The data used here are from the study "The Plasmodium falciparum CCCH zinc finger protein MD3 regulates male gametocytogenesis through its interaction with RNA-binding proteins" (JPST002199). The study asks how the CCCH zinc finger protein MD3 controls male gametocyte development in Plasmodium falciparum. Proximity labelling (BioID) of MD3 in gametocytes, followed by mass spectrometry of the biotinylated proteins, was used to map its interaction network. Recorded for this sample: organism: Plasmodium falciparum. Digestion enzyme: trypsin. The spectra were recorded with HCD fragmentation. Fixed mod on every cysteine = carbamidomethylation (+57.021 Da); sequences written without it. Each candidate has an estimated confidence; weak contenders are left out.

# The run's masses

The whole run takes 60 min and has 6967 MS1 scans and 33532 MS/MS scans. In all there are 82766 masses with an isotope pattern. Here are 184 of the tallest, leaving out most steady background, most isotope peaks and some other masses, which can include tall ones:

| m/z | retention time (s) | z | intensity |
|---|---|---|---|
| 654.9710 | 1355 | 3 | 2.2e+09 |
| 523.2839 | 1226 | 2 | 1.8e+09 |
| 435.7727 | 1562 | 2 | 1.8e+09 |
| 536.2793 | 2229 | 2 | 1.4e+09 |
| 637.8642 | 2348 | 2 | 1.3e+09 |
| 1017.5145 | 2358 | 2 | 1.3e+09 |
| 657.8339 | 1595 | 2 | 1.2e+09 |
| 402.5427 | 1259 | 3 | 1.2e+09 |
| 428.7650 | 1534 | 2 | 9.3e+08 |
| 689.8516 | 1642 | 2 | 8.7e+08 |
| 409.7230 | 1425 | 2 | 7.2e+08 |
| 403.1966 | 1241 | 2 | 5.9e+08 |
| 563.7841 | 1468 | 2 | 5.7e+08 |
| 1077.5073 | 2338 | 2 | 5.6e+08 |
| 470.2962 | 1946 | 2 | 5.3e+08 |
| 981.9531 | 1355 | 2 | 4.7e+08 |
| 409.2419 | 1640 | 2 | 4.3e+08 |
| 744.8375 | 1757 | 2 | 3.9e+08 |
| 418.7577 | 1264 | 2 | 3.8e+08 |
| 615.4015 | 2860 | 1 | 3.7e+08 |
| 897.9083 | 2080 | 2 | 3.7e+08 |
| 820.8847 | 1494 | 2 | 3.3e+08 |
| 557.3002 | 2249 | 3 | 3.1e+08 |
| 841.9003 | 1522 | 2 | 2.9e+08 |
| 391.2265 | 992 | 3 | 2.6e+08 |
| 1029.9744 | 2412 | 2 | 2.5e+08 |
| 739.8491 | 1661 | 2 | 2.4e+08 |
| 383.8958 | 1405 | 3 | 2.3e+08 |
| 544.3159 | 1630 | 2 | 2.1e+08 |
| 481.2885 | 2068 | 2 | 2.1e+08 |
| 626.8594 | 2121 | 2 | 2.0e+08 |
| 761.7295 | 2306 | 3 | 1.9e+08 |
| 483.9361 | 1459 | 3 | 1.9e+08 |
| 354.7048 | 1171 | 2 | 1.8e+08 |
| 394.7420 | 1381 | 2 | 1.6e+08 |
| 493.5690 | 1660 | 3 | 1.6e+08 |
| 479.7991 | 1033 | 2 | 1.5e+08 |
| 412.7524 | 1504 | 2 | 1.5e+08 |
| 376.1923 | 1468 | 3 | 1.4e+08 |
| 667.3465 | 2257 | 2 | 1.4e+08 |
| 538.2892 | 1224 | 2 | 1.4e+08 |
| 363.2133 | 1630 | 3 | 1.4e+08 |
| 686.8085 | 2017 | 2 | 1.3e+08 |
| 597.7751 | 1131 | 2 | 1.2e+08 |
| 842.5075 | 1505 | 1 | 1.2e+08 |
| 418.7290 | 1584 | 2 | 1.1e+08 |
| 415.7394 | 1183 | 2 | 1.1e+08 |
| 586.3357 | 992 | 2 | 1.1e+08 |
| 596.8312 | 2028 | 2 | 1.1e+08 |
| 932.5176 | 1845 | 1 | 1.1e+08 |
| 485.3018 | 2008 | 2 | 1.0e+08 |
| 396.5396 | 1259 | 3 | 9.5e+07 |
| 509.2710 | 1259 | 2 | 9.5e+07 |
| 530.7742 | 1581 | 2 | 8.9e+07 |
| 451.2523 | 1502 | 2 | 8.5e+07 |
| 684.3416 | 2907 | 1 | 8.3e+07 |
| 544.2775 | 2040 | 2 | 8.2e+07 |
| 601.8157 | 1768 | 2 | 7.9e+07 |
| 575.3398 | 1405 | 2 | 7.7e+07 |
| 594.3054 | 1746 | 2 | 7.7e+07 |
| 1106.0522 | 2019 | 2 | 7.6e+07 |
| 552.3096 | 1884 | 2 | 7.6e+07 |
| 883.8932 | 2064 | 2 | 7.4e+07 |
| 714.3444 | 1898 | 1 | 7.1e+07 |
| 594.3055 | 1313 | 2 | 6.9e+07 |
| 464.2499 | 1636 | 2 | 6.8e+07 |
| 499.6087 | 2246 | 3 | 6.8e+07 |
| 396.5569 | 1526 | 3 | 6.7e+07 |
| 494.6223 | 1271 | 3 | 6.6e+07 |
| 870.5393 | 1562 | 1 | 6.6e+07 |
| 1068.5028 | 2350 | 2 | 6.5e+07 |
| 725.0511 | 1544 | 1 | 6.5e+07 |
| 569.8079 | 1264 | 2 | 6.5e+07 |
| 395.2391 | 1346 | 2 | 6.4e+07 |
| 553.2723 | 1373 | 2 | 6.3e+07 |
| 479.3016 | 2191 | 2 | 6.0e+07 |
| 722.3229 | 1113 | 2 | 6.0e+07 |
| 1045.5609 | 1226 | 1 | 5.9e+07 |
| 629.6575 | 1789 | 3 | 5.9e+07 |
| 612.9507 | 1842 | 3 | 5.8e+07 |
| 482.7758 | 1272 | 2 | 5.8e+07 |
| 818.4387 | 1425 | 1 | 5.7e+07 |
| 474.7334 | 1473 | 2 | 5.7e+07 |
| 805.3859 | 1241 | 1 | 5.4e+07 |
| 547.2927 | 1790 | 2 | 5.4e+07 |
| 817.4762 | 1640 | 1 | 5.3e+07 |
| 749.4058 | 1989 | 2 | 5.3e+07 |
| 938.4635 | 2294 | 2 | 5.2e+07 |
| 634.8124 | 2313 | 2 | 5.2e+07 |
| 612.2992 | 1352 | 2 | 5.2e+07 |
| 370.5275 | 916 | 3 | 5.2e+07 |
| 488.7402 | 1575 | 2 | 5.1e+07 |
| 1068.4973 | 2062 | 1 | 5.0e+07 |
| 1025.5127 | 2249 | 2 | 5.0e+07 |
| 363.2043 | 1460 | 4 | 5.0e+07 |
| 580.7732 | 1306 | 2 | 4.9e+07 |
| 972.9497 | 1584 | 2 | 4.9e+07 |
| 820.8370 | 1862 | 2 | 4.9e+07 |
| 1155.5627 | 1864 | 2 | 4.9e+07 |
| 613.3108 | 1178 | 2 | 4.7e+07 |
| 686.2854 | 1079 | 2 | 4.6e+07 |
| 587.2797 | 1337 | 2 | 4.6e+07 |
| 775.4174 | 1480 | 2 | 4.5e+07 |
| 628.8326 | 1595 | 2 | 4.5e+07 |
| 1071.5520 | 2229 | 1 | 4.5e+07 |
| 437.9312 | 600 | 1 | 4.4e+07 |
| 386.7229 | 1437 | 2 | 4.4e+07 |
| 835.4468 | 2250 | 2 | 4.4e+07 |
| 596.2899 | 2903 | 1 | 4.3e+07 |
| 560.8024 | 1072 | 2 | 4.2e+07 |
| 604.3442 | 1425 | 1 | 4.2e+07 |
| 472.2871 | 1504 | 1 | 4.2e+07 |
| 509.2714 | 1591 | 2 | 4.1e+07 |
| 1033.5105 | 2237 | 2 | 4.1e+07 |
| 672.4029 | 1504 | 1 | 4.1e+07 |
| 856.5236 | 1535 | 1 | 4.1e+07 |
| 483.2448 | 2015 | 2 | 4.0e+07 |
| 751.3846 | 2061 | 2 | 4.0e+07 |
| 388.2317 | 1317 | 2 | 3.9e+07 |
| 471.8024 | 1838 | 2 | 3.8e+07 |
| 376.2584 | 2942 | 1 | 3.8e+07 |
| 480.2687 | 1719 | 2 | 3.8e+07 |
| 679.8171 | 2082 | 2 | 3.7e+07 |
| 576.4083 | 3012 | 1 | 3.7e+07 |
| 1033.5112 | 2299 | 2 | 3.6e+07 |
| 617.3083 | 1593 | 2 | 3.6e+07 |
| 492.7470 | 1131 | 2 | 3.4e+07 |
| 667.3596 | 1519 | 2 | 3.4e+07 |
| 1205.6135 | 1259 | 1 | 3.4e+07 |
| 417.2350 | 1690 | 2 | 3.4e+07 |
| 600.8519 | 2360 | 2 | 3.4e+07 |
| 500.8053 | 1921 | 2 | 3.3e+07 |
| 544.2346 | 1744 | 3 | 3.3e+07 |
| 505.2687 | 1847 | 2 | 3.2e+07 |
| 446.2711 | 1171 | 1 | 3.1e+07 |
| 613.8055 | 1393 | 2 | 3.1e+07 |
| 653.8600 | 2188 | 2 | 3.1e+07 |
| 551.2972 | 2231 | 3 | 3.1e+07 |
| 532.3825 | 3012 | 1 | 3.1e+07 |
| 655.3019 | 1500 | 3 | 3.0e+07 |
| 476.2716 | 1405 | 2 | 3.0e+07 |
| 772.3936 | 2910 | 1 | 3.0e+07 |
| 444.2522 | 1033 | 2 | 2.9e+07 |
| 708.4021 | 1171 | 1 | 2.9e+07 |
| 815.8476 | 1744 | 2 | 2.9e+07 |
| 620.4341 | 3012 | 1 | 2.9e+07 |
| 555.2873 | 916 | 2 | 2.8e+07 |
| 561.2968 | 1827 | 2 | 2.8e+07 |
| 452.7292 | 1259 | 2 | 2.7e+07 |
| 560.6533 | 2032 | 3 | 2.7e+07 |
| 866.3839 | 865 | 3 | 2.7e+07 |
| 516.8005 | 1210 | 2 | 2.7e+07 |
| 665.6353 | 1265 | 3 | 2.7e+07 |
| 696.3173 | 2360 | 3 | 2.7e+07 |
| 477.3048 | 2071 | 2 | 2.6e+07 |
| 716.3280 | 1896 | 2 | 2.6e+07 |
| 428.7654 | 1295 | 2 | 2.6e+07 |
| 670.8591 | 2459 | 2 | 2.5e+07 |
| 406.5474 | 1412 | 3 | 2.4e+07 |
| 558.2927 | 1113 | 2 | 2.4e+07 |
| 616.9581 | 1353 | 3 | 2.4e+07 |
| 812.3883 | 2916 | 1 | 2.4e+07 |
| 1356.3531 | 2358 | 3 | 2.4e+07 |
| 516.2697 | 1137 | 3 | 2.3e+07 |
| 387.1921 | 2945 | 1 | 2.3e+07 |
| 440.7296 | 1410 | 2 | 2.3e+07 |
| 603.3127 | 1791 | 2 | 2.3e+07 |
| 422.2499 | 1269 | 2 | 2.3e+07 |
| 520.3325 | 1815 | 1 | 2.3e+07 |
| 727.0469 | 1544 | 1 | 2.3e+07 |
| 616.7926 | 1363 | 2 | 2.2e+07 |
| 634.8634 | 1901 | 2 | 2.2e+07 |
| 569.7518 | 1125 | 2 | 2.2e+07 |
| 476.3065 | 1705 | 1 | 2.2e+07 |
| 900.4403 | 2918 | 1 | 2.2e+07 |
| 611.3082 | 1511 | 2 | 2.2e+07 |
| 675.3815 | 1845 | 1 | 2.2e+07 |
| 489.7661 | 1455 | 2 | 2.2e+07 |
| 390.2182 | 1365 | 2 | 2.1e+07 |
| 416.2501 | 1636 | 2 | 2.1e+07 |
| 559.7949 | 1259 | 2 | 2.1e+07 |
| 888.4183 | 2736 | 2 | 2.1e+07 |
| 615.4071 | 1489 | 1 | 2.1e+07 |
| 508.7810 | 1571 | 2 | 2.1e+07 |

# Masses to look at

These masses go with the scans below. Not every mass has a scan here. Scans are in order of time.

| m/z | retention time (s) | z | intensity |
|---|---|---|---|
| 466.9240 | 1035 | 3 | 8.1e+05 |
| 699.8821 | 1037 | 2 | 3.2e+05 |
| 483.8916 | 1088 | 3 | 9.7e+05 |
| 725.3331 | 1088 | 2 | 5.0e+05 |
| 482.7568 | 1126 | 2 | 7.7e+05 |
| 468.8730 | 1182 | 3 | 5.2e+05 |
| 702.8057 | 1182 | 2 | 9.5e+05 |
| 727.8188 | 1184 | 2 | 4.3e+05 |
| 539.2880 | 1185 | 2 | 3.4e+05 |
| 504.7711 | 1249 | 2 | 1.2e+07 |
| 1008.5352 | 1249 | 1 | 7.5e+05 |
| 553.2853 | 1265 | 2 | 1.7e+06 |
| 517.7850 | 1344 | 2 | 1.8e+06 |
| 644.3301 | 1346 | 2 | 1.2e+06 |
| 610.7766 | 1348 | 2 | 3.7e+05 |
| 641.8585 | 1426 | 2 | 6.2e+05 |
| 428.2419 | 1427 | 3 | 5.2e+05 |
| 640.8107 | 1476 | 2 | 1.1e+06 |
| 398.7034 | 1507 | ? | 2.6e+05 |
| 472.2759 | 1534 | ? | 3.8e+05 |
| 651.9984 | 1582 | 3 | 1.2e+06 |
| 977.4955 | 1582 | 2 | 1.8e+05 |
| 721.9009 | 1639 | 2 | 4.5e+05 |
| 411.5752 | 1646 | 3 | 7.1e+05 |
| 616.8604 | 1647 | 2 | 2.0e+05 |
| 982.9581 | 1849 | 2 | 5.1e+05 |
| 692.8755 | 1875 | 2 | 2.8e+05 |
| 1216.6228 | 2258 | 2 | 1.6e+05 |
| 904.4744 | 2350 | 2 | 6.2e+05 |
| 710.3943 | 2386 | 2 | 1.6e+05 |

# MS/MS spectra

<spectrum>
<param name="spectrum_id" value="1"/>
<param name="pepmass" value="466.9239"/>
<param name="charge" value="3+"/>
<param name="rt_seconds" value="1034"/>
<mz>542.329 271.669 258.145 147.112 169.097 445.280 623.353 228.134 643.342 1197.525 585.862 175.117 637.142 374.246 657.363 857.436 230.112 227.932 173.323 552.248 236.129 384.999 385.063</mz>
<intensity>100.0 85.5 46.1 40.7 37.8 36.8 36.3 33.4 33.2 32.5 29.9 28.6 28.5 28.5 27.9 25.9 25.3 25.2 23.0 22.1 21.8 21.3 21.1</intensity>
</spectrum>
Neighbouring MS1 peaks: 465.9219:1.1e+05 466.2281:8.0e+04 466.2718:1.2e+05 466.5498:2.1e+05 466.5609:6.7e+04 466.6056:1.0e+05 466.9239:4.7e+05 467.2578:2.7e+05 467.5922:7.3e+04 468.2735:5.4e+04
Annotated peaks:
147.11	y1+ +K
374.25	y3+ +VQ
445.28	y4+ +A
542.33	y5+ +P
271.67	y5++
657.36	y6+ +D
643.34	b6+
857.44	b8+ +VD
258.15	y2-NH3+
169.10	PA internal
228.13	VQ internal
230.11	TQ internal
ID: IKTQGDVDPAVQK (99%)

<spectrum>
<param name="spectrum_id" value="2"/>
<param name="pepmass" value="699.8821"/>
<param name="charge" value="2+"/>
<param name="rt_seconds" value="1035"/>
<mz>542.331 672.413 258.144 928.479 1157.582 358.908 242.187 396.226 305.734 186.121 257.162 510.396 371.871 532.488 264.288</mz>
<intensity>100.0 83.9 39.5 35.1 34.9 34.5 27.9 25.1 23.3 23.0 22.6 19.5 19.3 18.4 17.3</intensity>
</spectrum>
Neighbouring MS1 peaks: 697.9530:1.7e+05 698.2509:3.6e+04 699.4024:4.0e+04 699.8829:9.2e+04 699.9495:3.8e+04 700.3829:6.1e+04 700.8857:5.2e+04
Annotated peaks:
542.33	y5+
928.48	y9+
1157.58	y11+ +TQ
242.19	b2+ +IK
257.16	y2-H2O+
258.14	y2-NH3+
396.23	PAVQ internal
ID: IKTQGDVDPAVQK (90%)

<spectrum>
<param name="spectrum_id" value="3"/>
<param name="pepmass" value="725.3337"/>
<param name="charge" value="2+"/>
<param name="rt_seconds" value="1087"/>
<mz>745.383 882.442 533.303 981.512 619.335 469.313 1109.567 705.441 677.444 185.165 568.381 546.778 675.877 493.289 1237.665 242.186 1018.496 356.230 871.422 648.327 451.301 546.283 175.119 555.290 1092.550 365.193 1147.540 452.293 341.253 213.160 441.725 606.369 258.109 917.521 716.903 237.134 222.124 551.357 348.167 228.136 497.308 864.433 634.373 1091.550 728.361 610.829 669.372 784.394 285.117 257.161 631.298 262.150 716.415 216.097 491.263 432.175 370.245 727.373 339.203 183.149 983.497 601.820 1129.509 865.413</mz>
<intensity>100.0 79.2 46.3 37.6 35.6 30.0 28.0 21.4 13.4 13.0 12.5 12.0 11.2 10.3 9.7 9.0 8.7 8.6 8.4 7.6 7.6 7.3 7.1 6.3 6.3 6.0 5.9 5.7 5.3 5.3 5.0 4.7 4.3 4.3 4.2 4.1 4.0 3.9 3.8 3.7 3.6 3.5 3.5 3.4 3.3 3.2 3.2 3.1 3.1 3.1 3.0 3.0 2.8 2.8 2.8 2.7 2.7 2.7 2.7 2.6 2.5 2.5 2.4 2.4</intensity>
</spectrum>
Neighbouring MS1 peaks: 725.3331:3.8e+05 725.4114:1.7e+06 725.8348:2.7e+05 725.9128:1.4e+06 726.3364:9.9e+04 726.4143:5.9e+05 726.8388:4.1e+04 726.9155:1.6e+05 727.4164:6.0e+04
Annotated peaks:
669.37	y6+
784.39	y7+ +D
871.42	y8+ +S
1018.50	y9+ +F
1147.54	y10+ +E
432.18	b4+
242.19	y2-H2O+
493.29	y4-H2O+
1129.51	y10-H2O+
285.12	b3-H2O+
ID: SSQEFSDASNHIK (90%)
Probable second peptide in the scan: VLKQVHPDTGISR (2+), giving y1+ 175.12, b2+ 213.16, y2+ 262.15, b3+ 341.25, b4+ 469.31, y5+ 533.30, b5+ 568.38, b6+ 705.44, y7+ 745.38, y8+ 882.44, b8+ 917.52, y9+ 981.51, y10+ 1109.57, y11+ 1237.67

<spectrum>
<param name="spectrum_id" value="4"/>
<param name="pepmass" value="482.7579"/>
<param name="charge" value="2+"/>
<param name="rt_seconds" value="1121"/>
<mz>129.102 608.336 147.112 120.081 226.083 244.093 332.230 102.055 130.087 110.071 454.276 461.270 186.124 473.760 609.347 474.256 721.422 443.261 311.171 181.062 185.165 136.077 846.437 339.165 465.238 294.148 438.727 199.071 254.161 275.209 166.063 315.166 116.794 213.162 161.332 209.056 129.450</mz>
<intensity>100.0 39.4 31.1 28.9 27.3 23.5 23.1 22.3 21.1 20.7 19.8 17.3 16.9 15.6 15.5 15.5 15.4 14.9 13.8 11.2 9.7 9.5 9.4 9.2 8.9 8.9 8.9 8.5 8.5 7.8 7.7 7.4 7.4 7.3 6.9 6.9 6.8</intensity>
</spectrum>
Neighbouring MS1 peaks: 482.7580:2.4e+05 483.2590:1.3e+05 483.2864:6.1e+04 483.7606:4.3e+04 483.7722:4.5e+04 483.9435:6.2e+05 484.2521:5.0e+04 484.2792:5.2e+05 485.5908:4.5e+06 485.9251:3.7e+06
Annotated peaks:
147.11	y1+ +K
275.21	y2+ +K
332.23	y3+ +G
461.27	y4+ +E
608.34	y5+ +F
721.42	y6+ +I
244.09	b2+ +EN
129.10	y1-H2O+
130.09	y1-NH3+
443.26	y4-H2O+
226.08	b2-H2O+
339.17	b3-H2O+
102.06	a1+
186.12	GK internal
315.17	EGK internal
120.08	immonium F
ID: ENIFEGKK (98%)

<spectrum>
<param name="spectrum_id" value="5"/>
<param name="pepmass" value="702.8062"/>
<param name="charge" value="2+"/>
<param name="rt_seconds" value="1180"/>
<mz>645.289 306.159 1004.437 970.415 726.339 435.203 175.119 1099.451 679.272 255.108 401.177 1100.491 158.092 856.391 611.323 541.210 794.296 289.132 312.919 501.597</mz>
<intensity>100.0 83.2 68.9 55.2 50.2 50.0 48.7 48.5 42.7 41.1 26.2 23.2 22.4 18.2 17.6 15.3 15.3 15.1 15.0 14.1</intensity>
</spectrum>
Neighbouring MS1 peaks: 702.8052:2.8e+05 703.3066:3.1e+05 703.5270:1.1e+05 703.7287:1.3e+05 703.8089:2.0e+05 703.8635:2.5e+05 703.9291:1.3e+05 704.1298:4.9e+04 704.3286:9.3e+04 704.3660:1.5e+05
Annotated peaks:
175.12	y1+ +R
306.16	y2+ +M
435.20	y3+ +E
679.27	y5+ +ED
794.30	y6+ +D
1004.44	y8+ +PI
645.29	y10++ +RE
401.18	b3+ +DRE
611.32	b5+ +PI
726.34	b6+ +D
970.42	b8+ +ED
1099.45	b9+ +E
158.09	y1-NH3+
289.13	y2-NH3+
255.11	b2-NH3+
ID: DREPIDEDEMR (99%)

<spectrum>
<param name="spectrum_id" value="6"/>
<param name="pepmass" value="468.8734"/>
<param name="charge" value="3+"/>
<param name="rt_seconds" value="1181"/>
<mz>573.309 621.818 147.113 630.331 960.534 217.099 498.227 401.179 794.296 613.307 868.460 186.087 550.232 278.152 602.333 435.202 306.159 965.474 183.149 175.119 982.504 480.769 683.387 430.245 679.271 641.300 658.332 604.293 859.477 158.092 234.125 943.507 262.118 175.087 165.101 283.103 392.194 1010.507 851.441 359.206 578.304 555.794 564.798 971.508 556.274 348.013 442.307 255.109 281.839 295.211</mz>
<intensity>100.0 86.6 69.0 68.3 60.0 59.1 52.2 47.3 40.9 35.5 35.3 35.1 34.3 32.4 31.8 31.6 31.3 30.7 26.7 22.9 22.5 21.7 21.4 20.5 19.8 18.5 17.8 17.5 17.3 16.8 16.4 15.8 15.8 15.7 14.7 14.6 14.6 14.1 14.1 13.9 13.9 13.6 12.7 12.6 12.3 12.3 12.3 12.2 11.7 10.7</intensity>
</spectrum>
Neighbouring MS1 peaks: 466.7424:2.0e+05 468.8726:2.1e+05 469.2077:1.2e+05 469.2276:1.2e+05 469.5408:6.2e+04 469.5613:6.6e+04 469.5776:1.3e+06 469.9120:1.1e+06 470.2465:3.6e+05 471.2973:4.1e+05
Same neutral mass as scan 5, at another charge and at about the same time. Recurring here: scan 5's b3+, y1+, y2+, y3+, y5+ and y6+.
Annotated peaks:
175.12	y1+ +R
306.16	y2+ +M
435.20	y3+ +E
550.23	y4+ +D
679.27	y5+ +E
794.30	y6+ +D
401.18	b3+ +DRE
498.23	b4+ +P
158.09	y1-NH3+
255.11	b2-NH3+
ID: DREPIDEDEMR (99%)
Probable second peptide in the scan: FNGQTTRPINMK (3+), giving y1+ 147.11, b2+ 262.12, y2+ 278.15, y3+ 392.19, y5+ 602.33, y7+ 859.48, y8+ 960.53

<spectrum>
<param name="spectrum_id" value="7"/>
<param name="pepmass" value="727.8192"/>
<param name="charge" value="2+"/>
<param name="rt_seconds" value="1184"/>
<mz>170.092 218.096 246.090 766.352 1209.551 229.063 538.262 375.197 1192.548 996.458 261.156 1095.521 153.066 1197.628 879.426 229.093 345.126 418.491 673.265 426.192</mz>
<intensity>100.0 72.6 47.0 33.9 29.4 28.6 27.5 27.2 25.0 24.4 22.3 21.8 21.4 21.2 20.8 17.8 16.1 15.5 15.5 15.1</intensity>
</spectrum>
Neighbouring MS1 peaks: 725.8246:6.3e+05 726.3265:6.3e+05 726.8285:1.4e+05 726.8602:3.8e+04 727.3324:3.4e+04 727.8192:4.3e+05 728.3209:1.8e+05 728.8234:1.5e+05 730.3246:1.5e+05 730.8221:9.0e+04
Annotated peaks:
261.16	y2+ +NK
375.20	y3+ +N
538.26	y4+ +Y
766.35	y6+ +NN
879.43	y7+ +L
1095.52	y9+ +DT
1209.55	y10+ +N
246.09	b2+ +NM
229.06	b2-NH3+
218.10	a2+
229.09	NN internal
ID: NMNDTLNNYNNK (99%)

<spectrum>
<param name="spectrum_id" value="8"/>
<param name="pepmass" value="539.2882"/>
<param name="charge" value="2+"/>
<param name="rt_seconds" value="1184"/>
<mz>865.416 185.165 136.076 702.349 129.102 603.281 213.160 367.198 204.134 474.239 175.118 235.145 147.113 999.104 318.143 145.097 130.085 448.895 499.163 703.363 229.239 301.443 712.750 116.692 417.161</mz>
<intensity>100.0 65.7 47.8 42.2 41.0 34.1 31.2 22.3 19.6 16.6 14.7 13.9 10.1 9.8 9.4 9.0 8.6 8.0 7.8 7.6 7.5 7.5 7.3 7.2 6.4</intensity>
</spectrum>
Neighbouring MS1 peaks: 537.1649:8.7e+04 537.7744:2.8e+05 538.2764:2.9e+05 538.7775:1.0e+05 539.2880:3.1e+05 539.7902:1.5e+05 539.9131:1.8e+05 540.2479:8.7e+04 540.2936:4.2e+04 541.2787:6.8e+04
Annotated peaks:
175.12	y1+ +R
474.24	y4+ +NGQ
603.28	y5+ +E
702.35	y6+ +V
865.42	y7+ +Y
213.16	b2+ +VI
185.17	a2+
136.08	immonium Y
ID: VIYVENGQR (99%)

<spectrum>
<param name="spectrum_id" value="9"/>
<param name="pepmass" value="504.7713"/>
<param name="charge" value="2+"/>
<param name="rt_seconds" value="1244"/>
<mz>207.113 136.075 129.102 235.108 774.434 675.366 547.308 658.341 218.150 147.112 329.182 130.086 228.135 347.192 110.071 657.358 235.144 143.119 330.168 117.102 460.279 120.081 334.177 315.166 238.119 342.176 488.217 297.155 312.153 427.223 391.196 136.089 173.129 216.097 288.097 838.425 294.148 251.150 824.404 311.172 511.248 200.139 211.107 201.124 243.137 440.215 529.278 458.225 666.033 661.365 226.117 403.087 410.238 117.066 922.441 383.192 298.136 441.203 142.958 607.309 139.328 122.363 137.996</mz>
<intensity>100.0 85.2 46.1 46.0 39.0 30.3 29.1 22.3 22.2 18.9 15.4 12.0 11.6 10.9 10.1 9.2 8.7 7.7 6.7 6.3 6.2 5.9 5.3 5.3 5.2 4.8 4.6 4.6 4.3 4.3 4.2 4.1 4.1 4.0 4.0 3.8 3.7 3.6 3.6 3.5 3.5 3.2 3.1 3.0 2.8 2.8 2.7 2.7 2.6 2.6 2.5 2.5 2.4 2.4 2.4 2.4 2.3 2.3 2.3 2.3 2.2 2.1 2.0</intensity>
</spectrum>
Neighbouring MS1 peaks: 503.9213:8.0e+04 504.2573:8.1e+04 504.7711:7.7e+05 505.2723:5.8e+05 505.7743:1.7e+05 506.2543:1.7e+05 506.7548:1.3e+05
Annotated peaks:
147.11	y1+ +K
218.15	y2+ +A
347.19	y3+ +E
460.28	y4+ +I
547.31	y5+ +S
675.37	y6+ +Q
774.43	y7+ +V
235.11	b2+ +AY
334.18	b3+ +V
129.10	y1-H2O+
130.09	y1-NH3+
200.14	y2-H2O+
201.12	y2-NH3+
329.18	y3-H2O+
330.17	y3-NH3+
657.36	y6-H2O+
658.34	y6-NH3+
207.11	a2+
216.10	QS internal
228.14	VQ internal
297.16	VQS-H2O internal
315.17	VQS internal
391.20	YVQ internal
458.23	QSIE internal
136.08	immonium Y
ID: AYVQSIEAK (99%)

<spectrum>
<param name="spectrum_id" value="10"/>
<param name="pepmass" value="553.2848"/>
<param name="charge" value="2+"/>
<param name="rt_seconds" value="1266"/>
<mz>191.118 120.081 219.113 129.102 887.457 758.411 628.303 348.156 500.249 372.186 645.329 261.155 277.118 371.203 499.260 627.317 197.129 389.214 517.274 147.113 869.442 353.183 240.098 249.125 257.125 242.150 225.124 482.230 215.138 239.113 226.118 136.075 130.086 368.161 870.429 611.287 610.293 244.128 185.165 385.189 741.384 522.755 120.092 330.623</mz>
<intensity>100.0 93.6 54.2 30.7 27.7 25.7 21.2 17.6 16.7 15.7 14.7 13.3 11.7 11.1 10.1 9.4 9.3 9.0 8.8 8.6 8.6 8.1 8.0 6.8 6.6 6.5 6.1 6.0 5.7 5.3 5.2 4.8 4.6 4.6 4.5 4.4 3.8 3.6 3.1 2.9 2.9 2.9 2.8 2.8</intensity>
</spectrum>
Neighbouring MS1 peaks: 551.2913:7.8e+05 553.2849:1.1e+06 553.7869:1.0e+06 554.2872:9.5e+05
Annotated peaks:
147.11	y1+ +K
261.16	y2+ +N
389.21	y3+ +Q
517.27	y4+ +Q
645.33	y5+ +Q
758.41	y6+ +L
887.46	y7+ +E
219.11	b2+ +AF
348.16	b3+ +E
129.10	y1-H2O+
130.09	y1-NH3+
244.13	y2-NH3+
371.20	y3-H2O+
372.19	y3-NH3+
499.26	y4-H2O+
500.25	y4-NH3+
628.30	y5-NH3+
741.38	y6-NH3+
869.44	y7-H2O+
870.43	y7-NH3+
191.12	a2+
242.15	LQ internal
249.13	FE-CO internal
257.13	QQ internal
277.12	FE internal
120.08	immonium F
ID: AFELQQQNK (99%)

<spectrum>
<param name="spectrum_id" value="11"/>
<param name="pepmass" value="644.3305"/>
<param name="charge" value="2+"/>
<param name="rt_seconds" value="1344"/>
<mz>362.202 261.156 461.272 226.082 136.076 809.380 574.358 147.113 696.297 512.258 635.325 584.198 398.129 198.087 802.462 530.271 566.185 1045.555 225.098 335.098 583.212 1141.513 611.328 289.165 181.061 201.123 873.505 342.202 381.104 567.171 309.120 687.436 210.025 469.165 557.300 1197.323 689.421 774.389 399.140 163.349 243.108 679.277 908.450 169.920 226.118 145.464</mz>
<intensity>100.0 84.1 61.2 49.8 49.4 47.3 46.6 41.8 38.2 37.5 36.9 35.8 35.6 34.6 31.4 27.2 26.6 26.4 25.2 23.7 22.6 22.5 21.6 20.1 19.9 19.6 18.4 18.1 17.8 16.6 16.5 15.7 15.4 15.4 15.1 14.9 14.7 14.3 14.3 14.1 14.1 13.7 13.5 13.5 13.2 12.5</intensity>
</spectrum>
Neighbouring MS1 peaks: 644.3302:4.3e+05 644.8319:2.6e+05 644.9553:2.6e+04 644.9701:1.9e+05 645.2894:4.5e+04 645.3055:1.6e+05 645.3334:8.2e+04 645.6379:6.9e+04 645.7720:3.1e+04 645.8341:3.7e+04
Annotated peaks:
147.11	y1+ +K
261.16	y2+ +N
362.20	y3+ +T
461.27	y4+ +V
574.36	y5+ +I
687.44	y6+ +I
802.46	y7+ +D
873.51	y8+ +A
1045.56	y10+ +GD
243.11	b2+ +QN
225.10	b2-H2O+
226.08	b2-NH3+
398.13	b4-NH3+
469.17	b5-NH3+
583.21	b6-H2O+
584.20	b6-NH3+
696.30	b7-H2O+
809.38	b8-H2O+
908.45	b9-H2O+
635.33	precursor-H2O++
201.12	VT internal
342.20	DII internal
ID: QNGDADIIVTNK (99%)

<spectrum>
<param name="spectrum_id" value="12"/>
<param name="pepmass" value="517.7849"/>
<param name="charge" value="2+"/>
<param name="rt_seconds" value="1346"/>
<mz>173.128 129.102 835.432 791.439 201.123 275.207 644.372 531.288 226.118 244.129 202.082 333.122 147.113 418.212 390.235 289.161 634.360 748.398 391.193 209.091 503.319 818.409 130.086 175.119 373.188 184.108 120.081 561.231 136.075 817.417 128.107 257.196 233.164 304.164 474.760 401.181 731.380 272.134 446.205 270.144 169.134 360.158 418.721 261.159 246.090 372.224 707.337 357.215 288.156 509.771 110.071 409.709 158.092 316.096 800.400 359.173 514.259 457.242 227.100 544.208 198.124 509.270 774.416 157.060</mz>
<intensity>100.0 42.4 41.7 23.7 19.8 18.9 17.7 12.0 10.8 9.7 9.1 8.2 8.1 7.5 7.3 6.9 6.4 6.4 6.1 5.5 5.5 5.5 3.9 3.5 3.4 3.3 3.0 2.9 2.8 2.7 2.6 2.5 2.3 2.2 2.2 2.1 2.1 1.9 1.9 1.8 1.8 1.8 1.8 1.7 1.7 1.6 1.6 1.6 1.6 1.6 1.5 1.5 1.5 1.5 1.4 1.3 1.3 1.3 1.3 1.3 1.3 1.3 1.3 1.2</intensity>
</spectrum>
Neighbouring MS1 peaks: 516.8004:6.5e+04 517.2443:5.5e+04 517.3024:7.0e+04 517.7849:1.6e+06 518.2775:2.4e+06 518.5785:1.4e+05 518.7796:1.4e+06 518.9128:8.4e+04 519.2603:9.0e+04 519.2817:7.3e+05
Annotated peaks:
175.12	y1+ +R
289.16	y2+ +N
531.29	y4+ +IE
644.37	y5+ +I
791.44	y6+ +F
244.13	b2+ +DK
391.19	b3+ +F
158.09	y1-NH3+
272.13	y2-NH3+
401.18	y3-NH3+
514.26	y4-NH3+
774.42	y6-NH3+
226.12	b2-H2O+
227.10	b2-NH3+
373.19	b3-H2O+
509.27	precursor-NH3++
120.08	immonium F
509.77	precursor-NH3++ isotope
ID: DKFIIENR (99%)

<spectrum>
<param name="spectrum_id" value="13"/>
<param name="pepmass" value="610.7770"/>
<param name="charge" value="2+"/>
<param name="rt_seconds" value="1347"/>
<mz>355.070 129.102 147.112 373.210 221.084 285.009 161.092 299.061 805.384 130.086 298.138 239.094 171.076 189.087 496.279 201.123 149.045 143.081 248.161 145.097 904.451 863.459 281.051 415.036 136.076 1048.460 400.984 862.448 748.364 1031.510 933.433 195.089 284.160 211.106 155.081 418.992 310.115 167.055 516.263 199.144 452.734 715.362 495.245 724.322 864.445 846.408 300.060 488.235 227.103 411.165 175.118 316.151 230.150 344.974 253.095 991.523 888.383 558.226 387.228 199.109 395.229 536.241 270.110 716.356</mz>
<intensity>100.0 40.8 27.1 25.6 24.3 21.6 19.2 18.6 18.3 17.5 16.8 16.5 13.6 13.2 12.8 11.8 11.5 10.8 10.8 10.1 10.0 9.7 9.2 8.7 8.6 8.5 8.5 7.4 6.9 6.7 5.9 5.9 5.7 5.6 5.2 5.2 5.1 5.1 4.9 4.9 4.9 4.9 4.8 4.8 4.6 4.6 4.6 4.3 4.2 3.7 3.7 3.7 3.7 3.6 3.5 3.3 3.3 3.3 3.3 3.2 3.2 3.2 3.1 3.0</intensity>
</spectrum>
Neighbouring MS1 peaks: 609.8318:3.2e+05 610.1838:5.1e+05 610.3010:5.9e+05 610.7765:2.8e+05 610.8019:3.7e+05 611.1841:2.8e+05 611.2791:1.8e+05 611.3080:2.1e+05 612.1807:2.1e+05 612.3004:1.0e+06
Annotated peaks:
147.11	y1+ +K
373.21	y3+ +PE
488.24	y4+ +D
715.36	y6+ +NL
846.41	y7+ +M
933.43	y8+ +S
1048.46	y9+ +D
129.10	y1-H2O+
130.09	y1-NH3+
155.08	b2-H2O+
270.11	b3-H2O+
145.10	a2+
ID: ATDSMNLDPEK (99%)

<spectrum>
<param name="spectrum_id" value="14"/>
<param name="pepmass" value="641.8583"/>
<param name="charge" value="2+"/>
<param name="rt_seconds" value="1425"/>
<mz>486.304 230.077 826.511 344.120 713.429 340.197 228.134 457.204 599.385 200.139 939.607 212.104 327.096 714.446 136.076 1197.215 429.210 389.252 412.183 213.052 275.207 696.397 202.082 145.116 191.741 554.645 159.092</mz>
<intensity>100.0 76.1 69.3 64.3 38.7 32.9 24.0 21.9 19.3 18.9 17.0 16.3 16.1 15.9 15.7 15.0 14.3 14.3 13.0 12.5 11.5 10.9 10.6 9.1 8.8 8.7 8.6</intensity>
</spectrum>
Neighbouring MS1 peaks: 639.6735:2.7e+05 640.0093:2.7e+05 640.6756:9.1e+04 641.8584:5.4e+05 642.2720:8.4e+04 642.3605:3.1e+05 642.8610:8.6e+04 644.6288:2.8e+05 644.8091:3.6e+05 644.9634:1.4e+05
Annotated peaks:
275.21	y2+ +KK
389.25	y3+ +N
486.30	y4+ +P
599.39	y5+ +I
713.43	y6+ +N
826.51	y7+ +I
939.61	y8+ +I
230.08	b2+ +ND
344.12	b3+ +N
457.20	b4+ +I
696.40	y6-NH3+
213.05	b2-NH3+
327.10	b3-NH3+
202.08	a2+
429.21	a4+
200.14	NI-CO internal
212.10	PN internal
228.13	NI internal
340.20	PNK internal
ID: NDNIINIPNKK (99%)

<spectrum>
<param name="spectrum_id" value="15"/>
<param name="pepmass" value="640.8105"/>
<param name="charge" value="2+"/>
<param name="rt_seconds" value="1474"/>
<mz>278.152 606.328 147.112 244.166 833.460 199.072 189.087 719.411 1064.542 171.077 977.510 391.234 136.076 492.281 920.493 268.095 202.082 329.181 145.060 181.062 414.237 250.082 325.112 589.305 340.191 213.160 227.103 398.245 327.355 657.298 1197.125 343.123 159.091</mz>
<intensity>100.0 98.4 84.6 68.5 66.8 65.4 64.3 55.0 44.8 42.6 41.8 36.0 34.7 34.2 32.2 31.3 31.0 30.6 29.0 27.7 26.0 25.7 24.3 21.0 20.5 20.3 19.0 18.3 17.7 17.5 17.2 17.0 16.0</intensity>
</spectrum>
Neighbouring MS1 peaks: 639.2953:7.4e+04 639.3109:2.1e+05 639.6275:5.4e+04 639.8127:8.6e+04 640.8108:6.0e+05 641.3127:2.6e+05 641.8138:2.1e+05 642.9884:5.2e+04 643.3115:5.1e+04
Annotated peaks:
147.11	y1+ +K
278.15	y2+ +M
391.23	y3+ +L
492.28	y4+ +T
606.33	y5+ +N
719.41	y6+ +I
833.46	y7+ +N
920.49	y8+ +S
977.51	y9+ +G
1064.54	y10+ +S
589.31	y5-NH3+
199.07	b2-H2O+
343.12	b4-H2O+
189.09	a2+
145.06	SG internal
202.08	SN internal
329.18	INT internal
ID: ESSGSNINTLMK (99%)

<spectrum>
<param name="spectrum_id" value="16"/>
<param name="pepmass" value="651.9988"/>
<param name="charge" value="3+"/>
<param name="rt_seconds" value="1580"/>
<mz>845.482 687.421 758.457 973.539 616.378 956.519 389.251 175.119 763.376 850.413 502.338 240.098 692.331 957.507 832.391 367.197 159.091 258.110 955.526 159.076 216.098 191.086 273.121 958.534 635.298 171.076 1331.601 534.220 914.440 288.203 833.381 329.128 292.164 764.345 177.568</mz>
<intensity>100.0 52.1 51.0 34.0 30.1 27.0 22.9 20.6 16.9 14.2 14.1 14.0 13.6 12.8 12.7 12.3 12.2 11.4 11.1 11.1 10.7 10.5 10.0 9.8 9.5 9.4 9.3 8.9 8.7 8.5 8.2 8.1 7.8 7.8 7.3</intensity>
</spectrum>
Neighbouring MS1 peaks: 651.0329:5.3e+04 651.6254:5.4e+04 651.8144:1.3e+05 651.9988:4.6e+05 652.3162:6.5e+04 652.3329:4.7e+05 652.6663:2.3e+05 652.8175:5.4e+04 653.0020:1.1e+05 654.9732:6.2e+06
Annotated peaks:
175.12	y1+ +R
288.20	y2+ +L
389.25	y3+ +T
502.34	y4+ +I
616.38	y5+ +N
687.42	y6+ +A
758.46	y7+ +A
845.48	y8+ +S
973.54	y9+ +Q
292.16	b2+ +YK
692.33	b7+
763.38	b8+ +A
850.41	b9+ +S
955.53	y9-H2O+
956.52	y9-NH3+
832.39	b9-H2O+
833.38	b9-NH3+
159.08	SA internal
216.10	QS internal
273.12	NSA internal
ID: YKNSAAGASMQSAANITLR (99%)

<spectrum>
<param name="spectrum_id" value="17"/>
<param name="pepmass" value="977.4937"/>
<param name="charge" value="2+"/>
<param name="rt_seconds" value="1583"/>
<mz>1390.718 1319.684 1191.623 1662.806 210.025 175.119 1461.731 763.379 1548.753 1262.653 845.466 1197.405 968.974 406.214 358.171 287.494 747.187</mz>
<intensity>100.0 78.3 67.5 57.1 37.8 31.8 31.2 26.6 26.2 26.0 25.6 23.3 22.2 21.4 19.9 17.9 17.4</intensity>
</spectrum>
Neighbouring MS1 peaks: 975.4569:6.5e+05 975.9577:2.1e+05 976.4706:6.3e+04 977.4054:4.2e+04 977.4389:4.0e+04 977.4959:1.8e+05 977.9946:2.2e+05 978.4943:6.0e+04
Annotated peaks:
175.12	y1+ +R
1191.62	y11+
1262.65	y12+ +A
1319.68	y13+ +G
1390.72	y14+ +A
1461.73	y15+ +A
1548.75	y16+ +S
1662.81	y17+ +N
406.21	b3+ +YKN
763.38	b8+
968.97	precursor-NH3++
358.17	QSAA internal
ID: YKNSAAGASMQSAANITLR (90%)

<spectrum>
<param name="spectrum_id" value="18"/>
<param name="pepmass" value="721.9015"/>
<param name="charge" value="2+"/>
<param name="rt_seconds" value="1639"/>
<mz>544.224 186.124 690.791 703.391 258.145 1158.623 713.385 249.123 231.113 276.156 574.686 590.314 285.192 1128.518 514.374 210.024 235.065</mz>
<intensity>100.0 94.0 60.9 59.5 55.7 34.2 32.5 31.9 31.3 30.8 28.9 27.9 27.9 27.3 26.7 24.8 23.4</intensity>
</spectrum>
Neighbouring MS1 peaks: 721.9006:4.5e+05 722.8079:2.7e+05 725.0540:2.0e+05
Annotated peaks:
276.16	y2+ +EK
590.31	y5+ +NSI
703.39	y6+ +L
1158.62	y10+
186.12	b2+ +GK
285.19	b3+ +V
258.15	y2-H2O+
713.39	precursor-NH3++
ID: GKVNNNLLNSIEK (90%)

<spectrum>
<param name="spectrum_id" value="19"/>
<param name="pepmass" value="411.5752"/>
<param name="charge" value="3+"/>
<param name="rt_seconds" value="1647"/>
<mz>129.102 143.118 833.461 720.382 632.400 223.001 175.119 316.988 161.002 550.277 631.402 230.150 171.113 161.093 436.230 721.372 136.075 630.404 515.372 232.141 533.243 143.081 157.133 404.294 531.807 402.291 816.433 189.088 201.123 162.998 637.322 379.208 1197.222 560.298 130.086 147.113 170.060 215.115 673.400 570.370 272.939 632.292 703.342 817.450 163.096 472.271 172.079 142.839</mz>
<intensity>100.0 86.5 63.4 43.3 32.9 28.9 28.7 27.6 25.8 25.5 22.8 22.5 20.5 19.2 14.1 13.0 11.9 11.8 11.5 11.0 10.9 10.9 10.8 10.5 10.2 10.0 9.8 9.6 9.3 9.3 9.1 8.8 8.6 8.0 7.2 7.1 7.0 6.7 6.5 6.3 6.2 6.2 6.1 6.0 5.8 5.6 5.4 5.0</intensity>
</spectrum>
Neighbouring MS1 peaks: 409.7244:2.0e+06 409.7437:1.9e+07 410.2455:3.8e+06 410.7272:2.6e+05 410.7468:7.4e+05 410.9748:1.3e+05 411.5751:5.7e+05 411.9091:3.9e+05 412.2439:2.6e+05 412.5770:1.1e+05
Annotated peaks:
175.12	y1+ +R
232.14	y2+ +G
379.21	y3+ +F
436.23	y4+ +G
550.28	y5+ +N
720.38	y7+ +GI
833.46	y8+ +L
531.81	y10++ +TK
171.11	b2+ +AV
215.12	y2-NH3+
533.24	y5-NH3+
816.43	y8-NH3+
143.12	a2+
201.12	VT internal
230.15	TK internal
ID: AVTKLGINGFGR (99%)

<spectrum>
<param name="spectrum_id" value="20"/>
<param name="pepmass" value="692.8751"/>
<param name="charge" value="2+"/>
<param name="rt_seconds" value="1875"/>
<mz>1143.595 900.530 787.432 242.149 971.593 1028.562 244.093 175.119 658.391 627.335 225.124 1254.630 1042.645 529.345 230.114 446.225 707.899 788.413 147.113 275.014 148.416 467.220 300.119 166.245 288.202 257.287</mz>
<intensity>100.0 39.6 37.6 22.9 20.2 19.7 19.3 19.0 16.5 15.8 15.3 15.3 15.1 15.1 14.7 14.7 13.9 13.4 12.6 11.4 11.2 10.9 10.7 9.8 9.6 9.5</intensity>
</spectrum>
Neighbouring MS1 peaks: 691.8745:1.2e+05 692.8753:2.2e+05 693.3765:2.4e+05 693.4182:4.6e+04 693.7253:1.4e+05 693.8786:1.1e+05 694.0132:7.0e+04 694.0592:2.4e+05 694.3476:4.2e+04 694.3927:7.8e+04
Annotated peaks:
175.12	y1+ +R
288.20	y2+ +I
529.35	y4+ +QL
658.39	y5+ +E
787.43	y6+ +E
900.53	y7+ +L
1028.56	y8+ +Q
1143.60	y9+ +D
242.15	b2+ +IQ
1254.63	y10-NH3+
627.34	y10-H2O++
225.12	b2-NH3+
467.22	b4-H2O+
244.09	QD internal
ID: IQDQLEEQLIR (99%)

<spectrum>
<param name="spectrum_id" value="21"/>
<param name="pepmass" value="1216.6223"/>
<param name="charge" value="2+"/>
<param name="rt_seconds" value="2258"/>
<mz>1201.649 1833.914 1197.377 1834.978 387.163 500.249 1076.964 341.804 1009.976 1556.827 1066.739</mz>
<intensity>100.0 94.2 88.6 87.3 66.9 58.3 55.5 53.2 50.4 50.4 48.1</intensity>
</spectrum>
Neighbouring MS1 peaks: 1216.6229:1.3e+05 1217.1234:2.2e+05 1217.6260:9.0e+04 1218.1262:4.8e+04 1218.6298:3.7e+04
Annotated peaks:
1201.65	y11+
1556.83	y14+ +NIQ
1833.91	y16+ +YN
387.16	b4+
500.25	b5+ +I
ID: NTGNIVYNNIQGQGELLQSIEK (60%)

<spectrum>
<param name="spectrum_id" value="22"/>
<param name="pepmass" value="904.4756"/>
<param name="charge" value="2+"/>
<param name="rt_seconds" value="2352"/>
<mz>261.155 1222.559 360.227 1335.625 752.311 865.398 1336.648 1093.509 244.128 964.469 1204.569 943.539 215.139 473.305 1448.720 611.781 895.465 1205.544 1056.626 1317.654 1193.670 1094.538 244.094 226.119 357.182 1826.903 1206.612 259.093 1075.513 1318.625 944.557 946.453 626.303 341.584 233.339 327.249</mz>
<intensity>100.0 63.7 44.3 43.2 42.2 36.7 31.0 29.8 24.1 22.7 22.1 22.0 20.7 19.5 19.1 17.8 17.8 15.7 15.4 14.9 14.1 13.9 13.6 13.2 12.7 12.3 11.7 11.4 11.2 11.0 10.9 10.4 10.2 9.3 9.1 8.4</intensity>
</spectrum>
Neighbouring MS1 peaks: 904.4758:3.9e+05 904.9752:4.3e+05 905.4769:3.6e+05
Annotated peaks:
261.16	y2+ +NK
360.23	y3+ +V
473.31	y4+ +L
943.54	y8+
1056.63	y9+ +I
1193.67	y10+ +H
752.31	b6+
865.40	b7+ +I
964.47	b8+ +V
1093.51	b9+ +E
1222.56	b10+ +E
611.78	b10++
1335.63	b11+ +I
1448.72	b12+ +L
244.13	y2-NH3+
946.45	b8-H2O+
1075.51	b9-H2O+
1205.54	b10-NH3+
1318.63	b11-NH3+
215.14	a2+
895.47	precursor-H2O++
244.09	NE internal
259.09	EE internal
ID: ELNEEHIVEEILVNK (99%)

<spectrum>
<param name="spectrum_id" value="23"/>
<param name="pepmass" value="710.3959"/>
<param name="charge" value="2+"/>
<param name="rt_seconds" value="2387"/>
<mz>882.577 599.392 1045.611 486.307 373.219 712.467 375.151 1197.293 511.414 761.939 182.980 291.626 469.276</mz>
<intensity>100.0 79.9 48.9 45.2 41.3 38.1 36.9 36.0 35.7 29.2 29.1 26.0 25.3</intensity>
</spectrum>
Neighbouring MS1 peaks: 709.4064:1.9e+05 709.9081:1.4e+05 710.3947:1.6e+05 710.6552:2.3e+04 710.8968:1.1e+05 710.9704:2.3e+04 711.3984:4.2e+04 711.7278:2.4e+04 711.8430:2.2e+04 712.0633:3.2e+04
Annotated peaks:
373.22	y3+ +PTR
486.31	y4+ +L
599.39	y5+ +L
712.47	y6+ +I
882.58	y8+ +GL
375.15	b4+
469.28	y4-NH3+
ID: ASDTYGLILLPTR (99%)

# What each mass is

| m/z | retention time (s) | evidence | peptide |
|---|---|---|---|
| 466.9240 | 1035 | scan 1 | IKTQGDVDPAVQK |
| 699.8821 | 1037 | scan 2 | IKTQGDVDPAVQK |
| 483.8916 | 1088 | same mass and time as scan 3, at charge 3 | SSQEFSDASNHIK |
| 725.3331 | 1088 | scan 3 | SSQEFSDASNHIK |
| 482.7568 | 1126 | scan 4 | ENIFEGKK |
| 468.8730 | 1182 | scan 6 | DREPIDEDEMR |
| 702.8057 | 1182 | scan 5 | DREPIDEDEMR |
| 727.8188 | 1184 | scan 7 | NMNDTLNNYNNK |
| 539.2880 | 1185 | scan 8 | VIYVENGQR |
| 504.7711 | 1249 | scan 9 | AYVQSIEAK |
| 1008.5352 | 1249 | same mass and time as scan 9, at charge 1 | AYVQSIEAK |
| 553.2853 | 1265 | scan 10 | AFELQQQNK |
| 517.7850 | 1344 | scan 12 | DKFIIENR |
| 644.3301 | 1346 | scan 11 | QNGDADIIVTNK |
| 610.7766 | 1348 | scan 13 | ATDSMNLDPEK |
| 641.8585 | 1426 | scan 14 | NDNIINIPNKK |
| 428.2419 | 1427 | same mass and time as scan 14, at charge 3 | NDNIINIPNKK |
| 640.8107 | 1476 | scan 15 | ESSGSNINTLMK |
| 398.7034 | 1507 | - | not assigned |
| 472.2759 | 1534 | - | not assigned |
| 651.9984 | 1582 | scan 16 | YKNSAAGASMQSAANITLR |
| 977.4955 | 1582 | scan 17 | YKNSAAGASMQSAANITLR |
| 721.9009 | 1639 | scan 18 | GKVNNNLLNSIEK |
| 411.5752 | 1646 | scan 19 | AVTKLGINGFGR |
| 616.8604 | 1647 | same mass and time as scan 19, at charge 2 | AVTKLGINGFGR |
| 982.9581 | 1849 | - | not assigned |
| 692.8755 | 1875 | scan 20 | IQDQLEEQLIR |
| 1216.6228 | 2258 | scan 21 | NTGNIVYNNIQGQGELLQSIEK (uncertain) |
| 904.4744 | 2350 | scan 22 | ELNEEHIVEEILVNK |
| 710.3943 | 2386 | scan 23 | ASDTYGLILLPTR |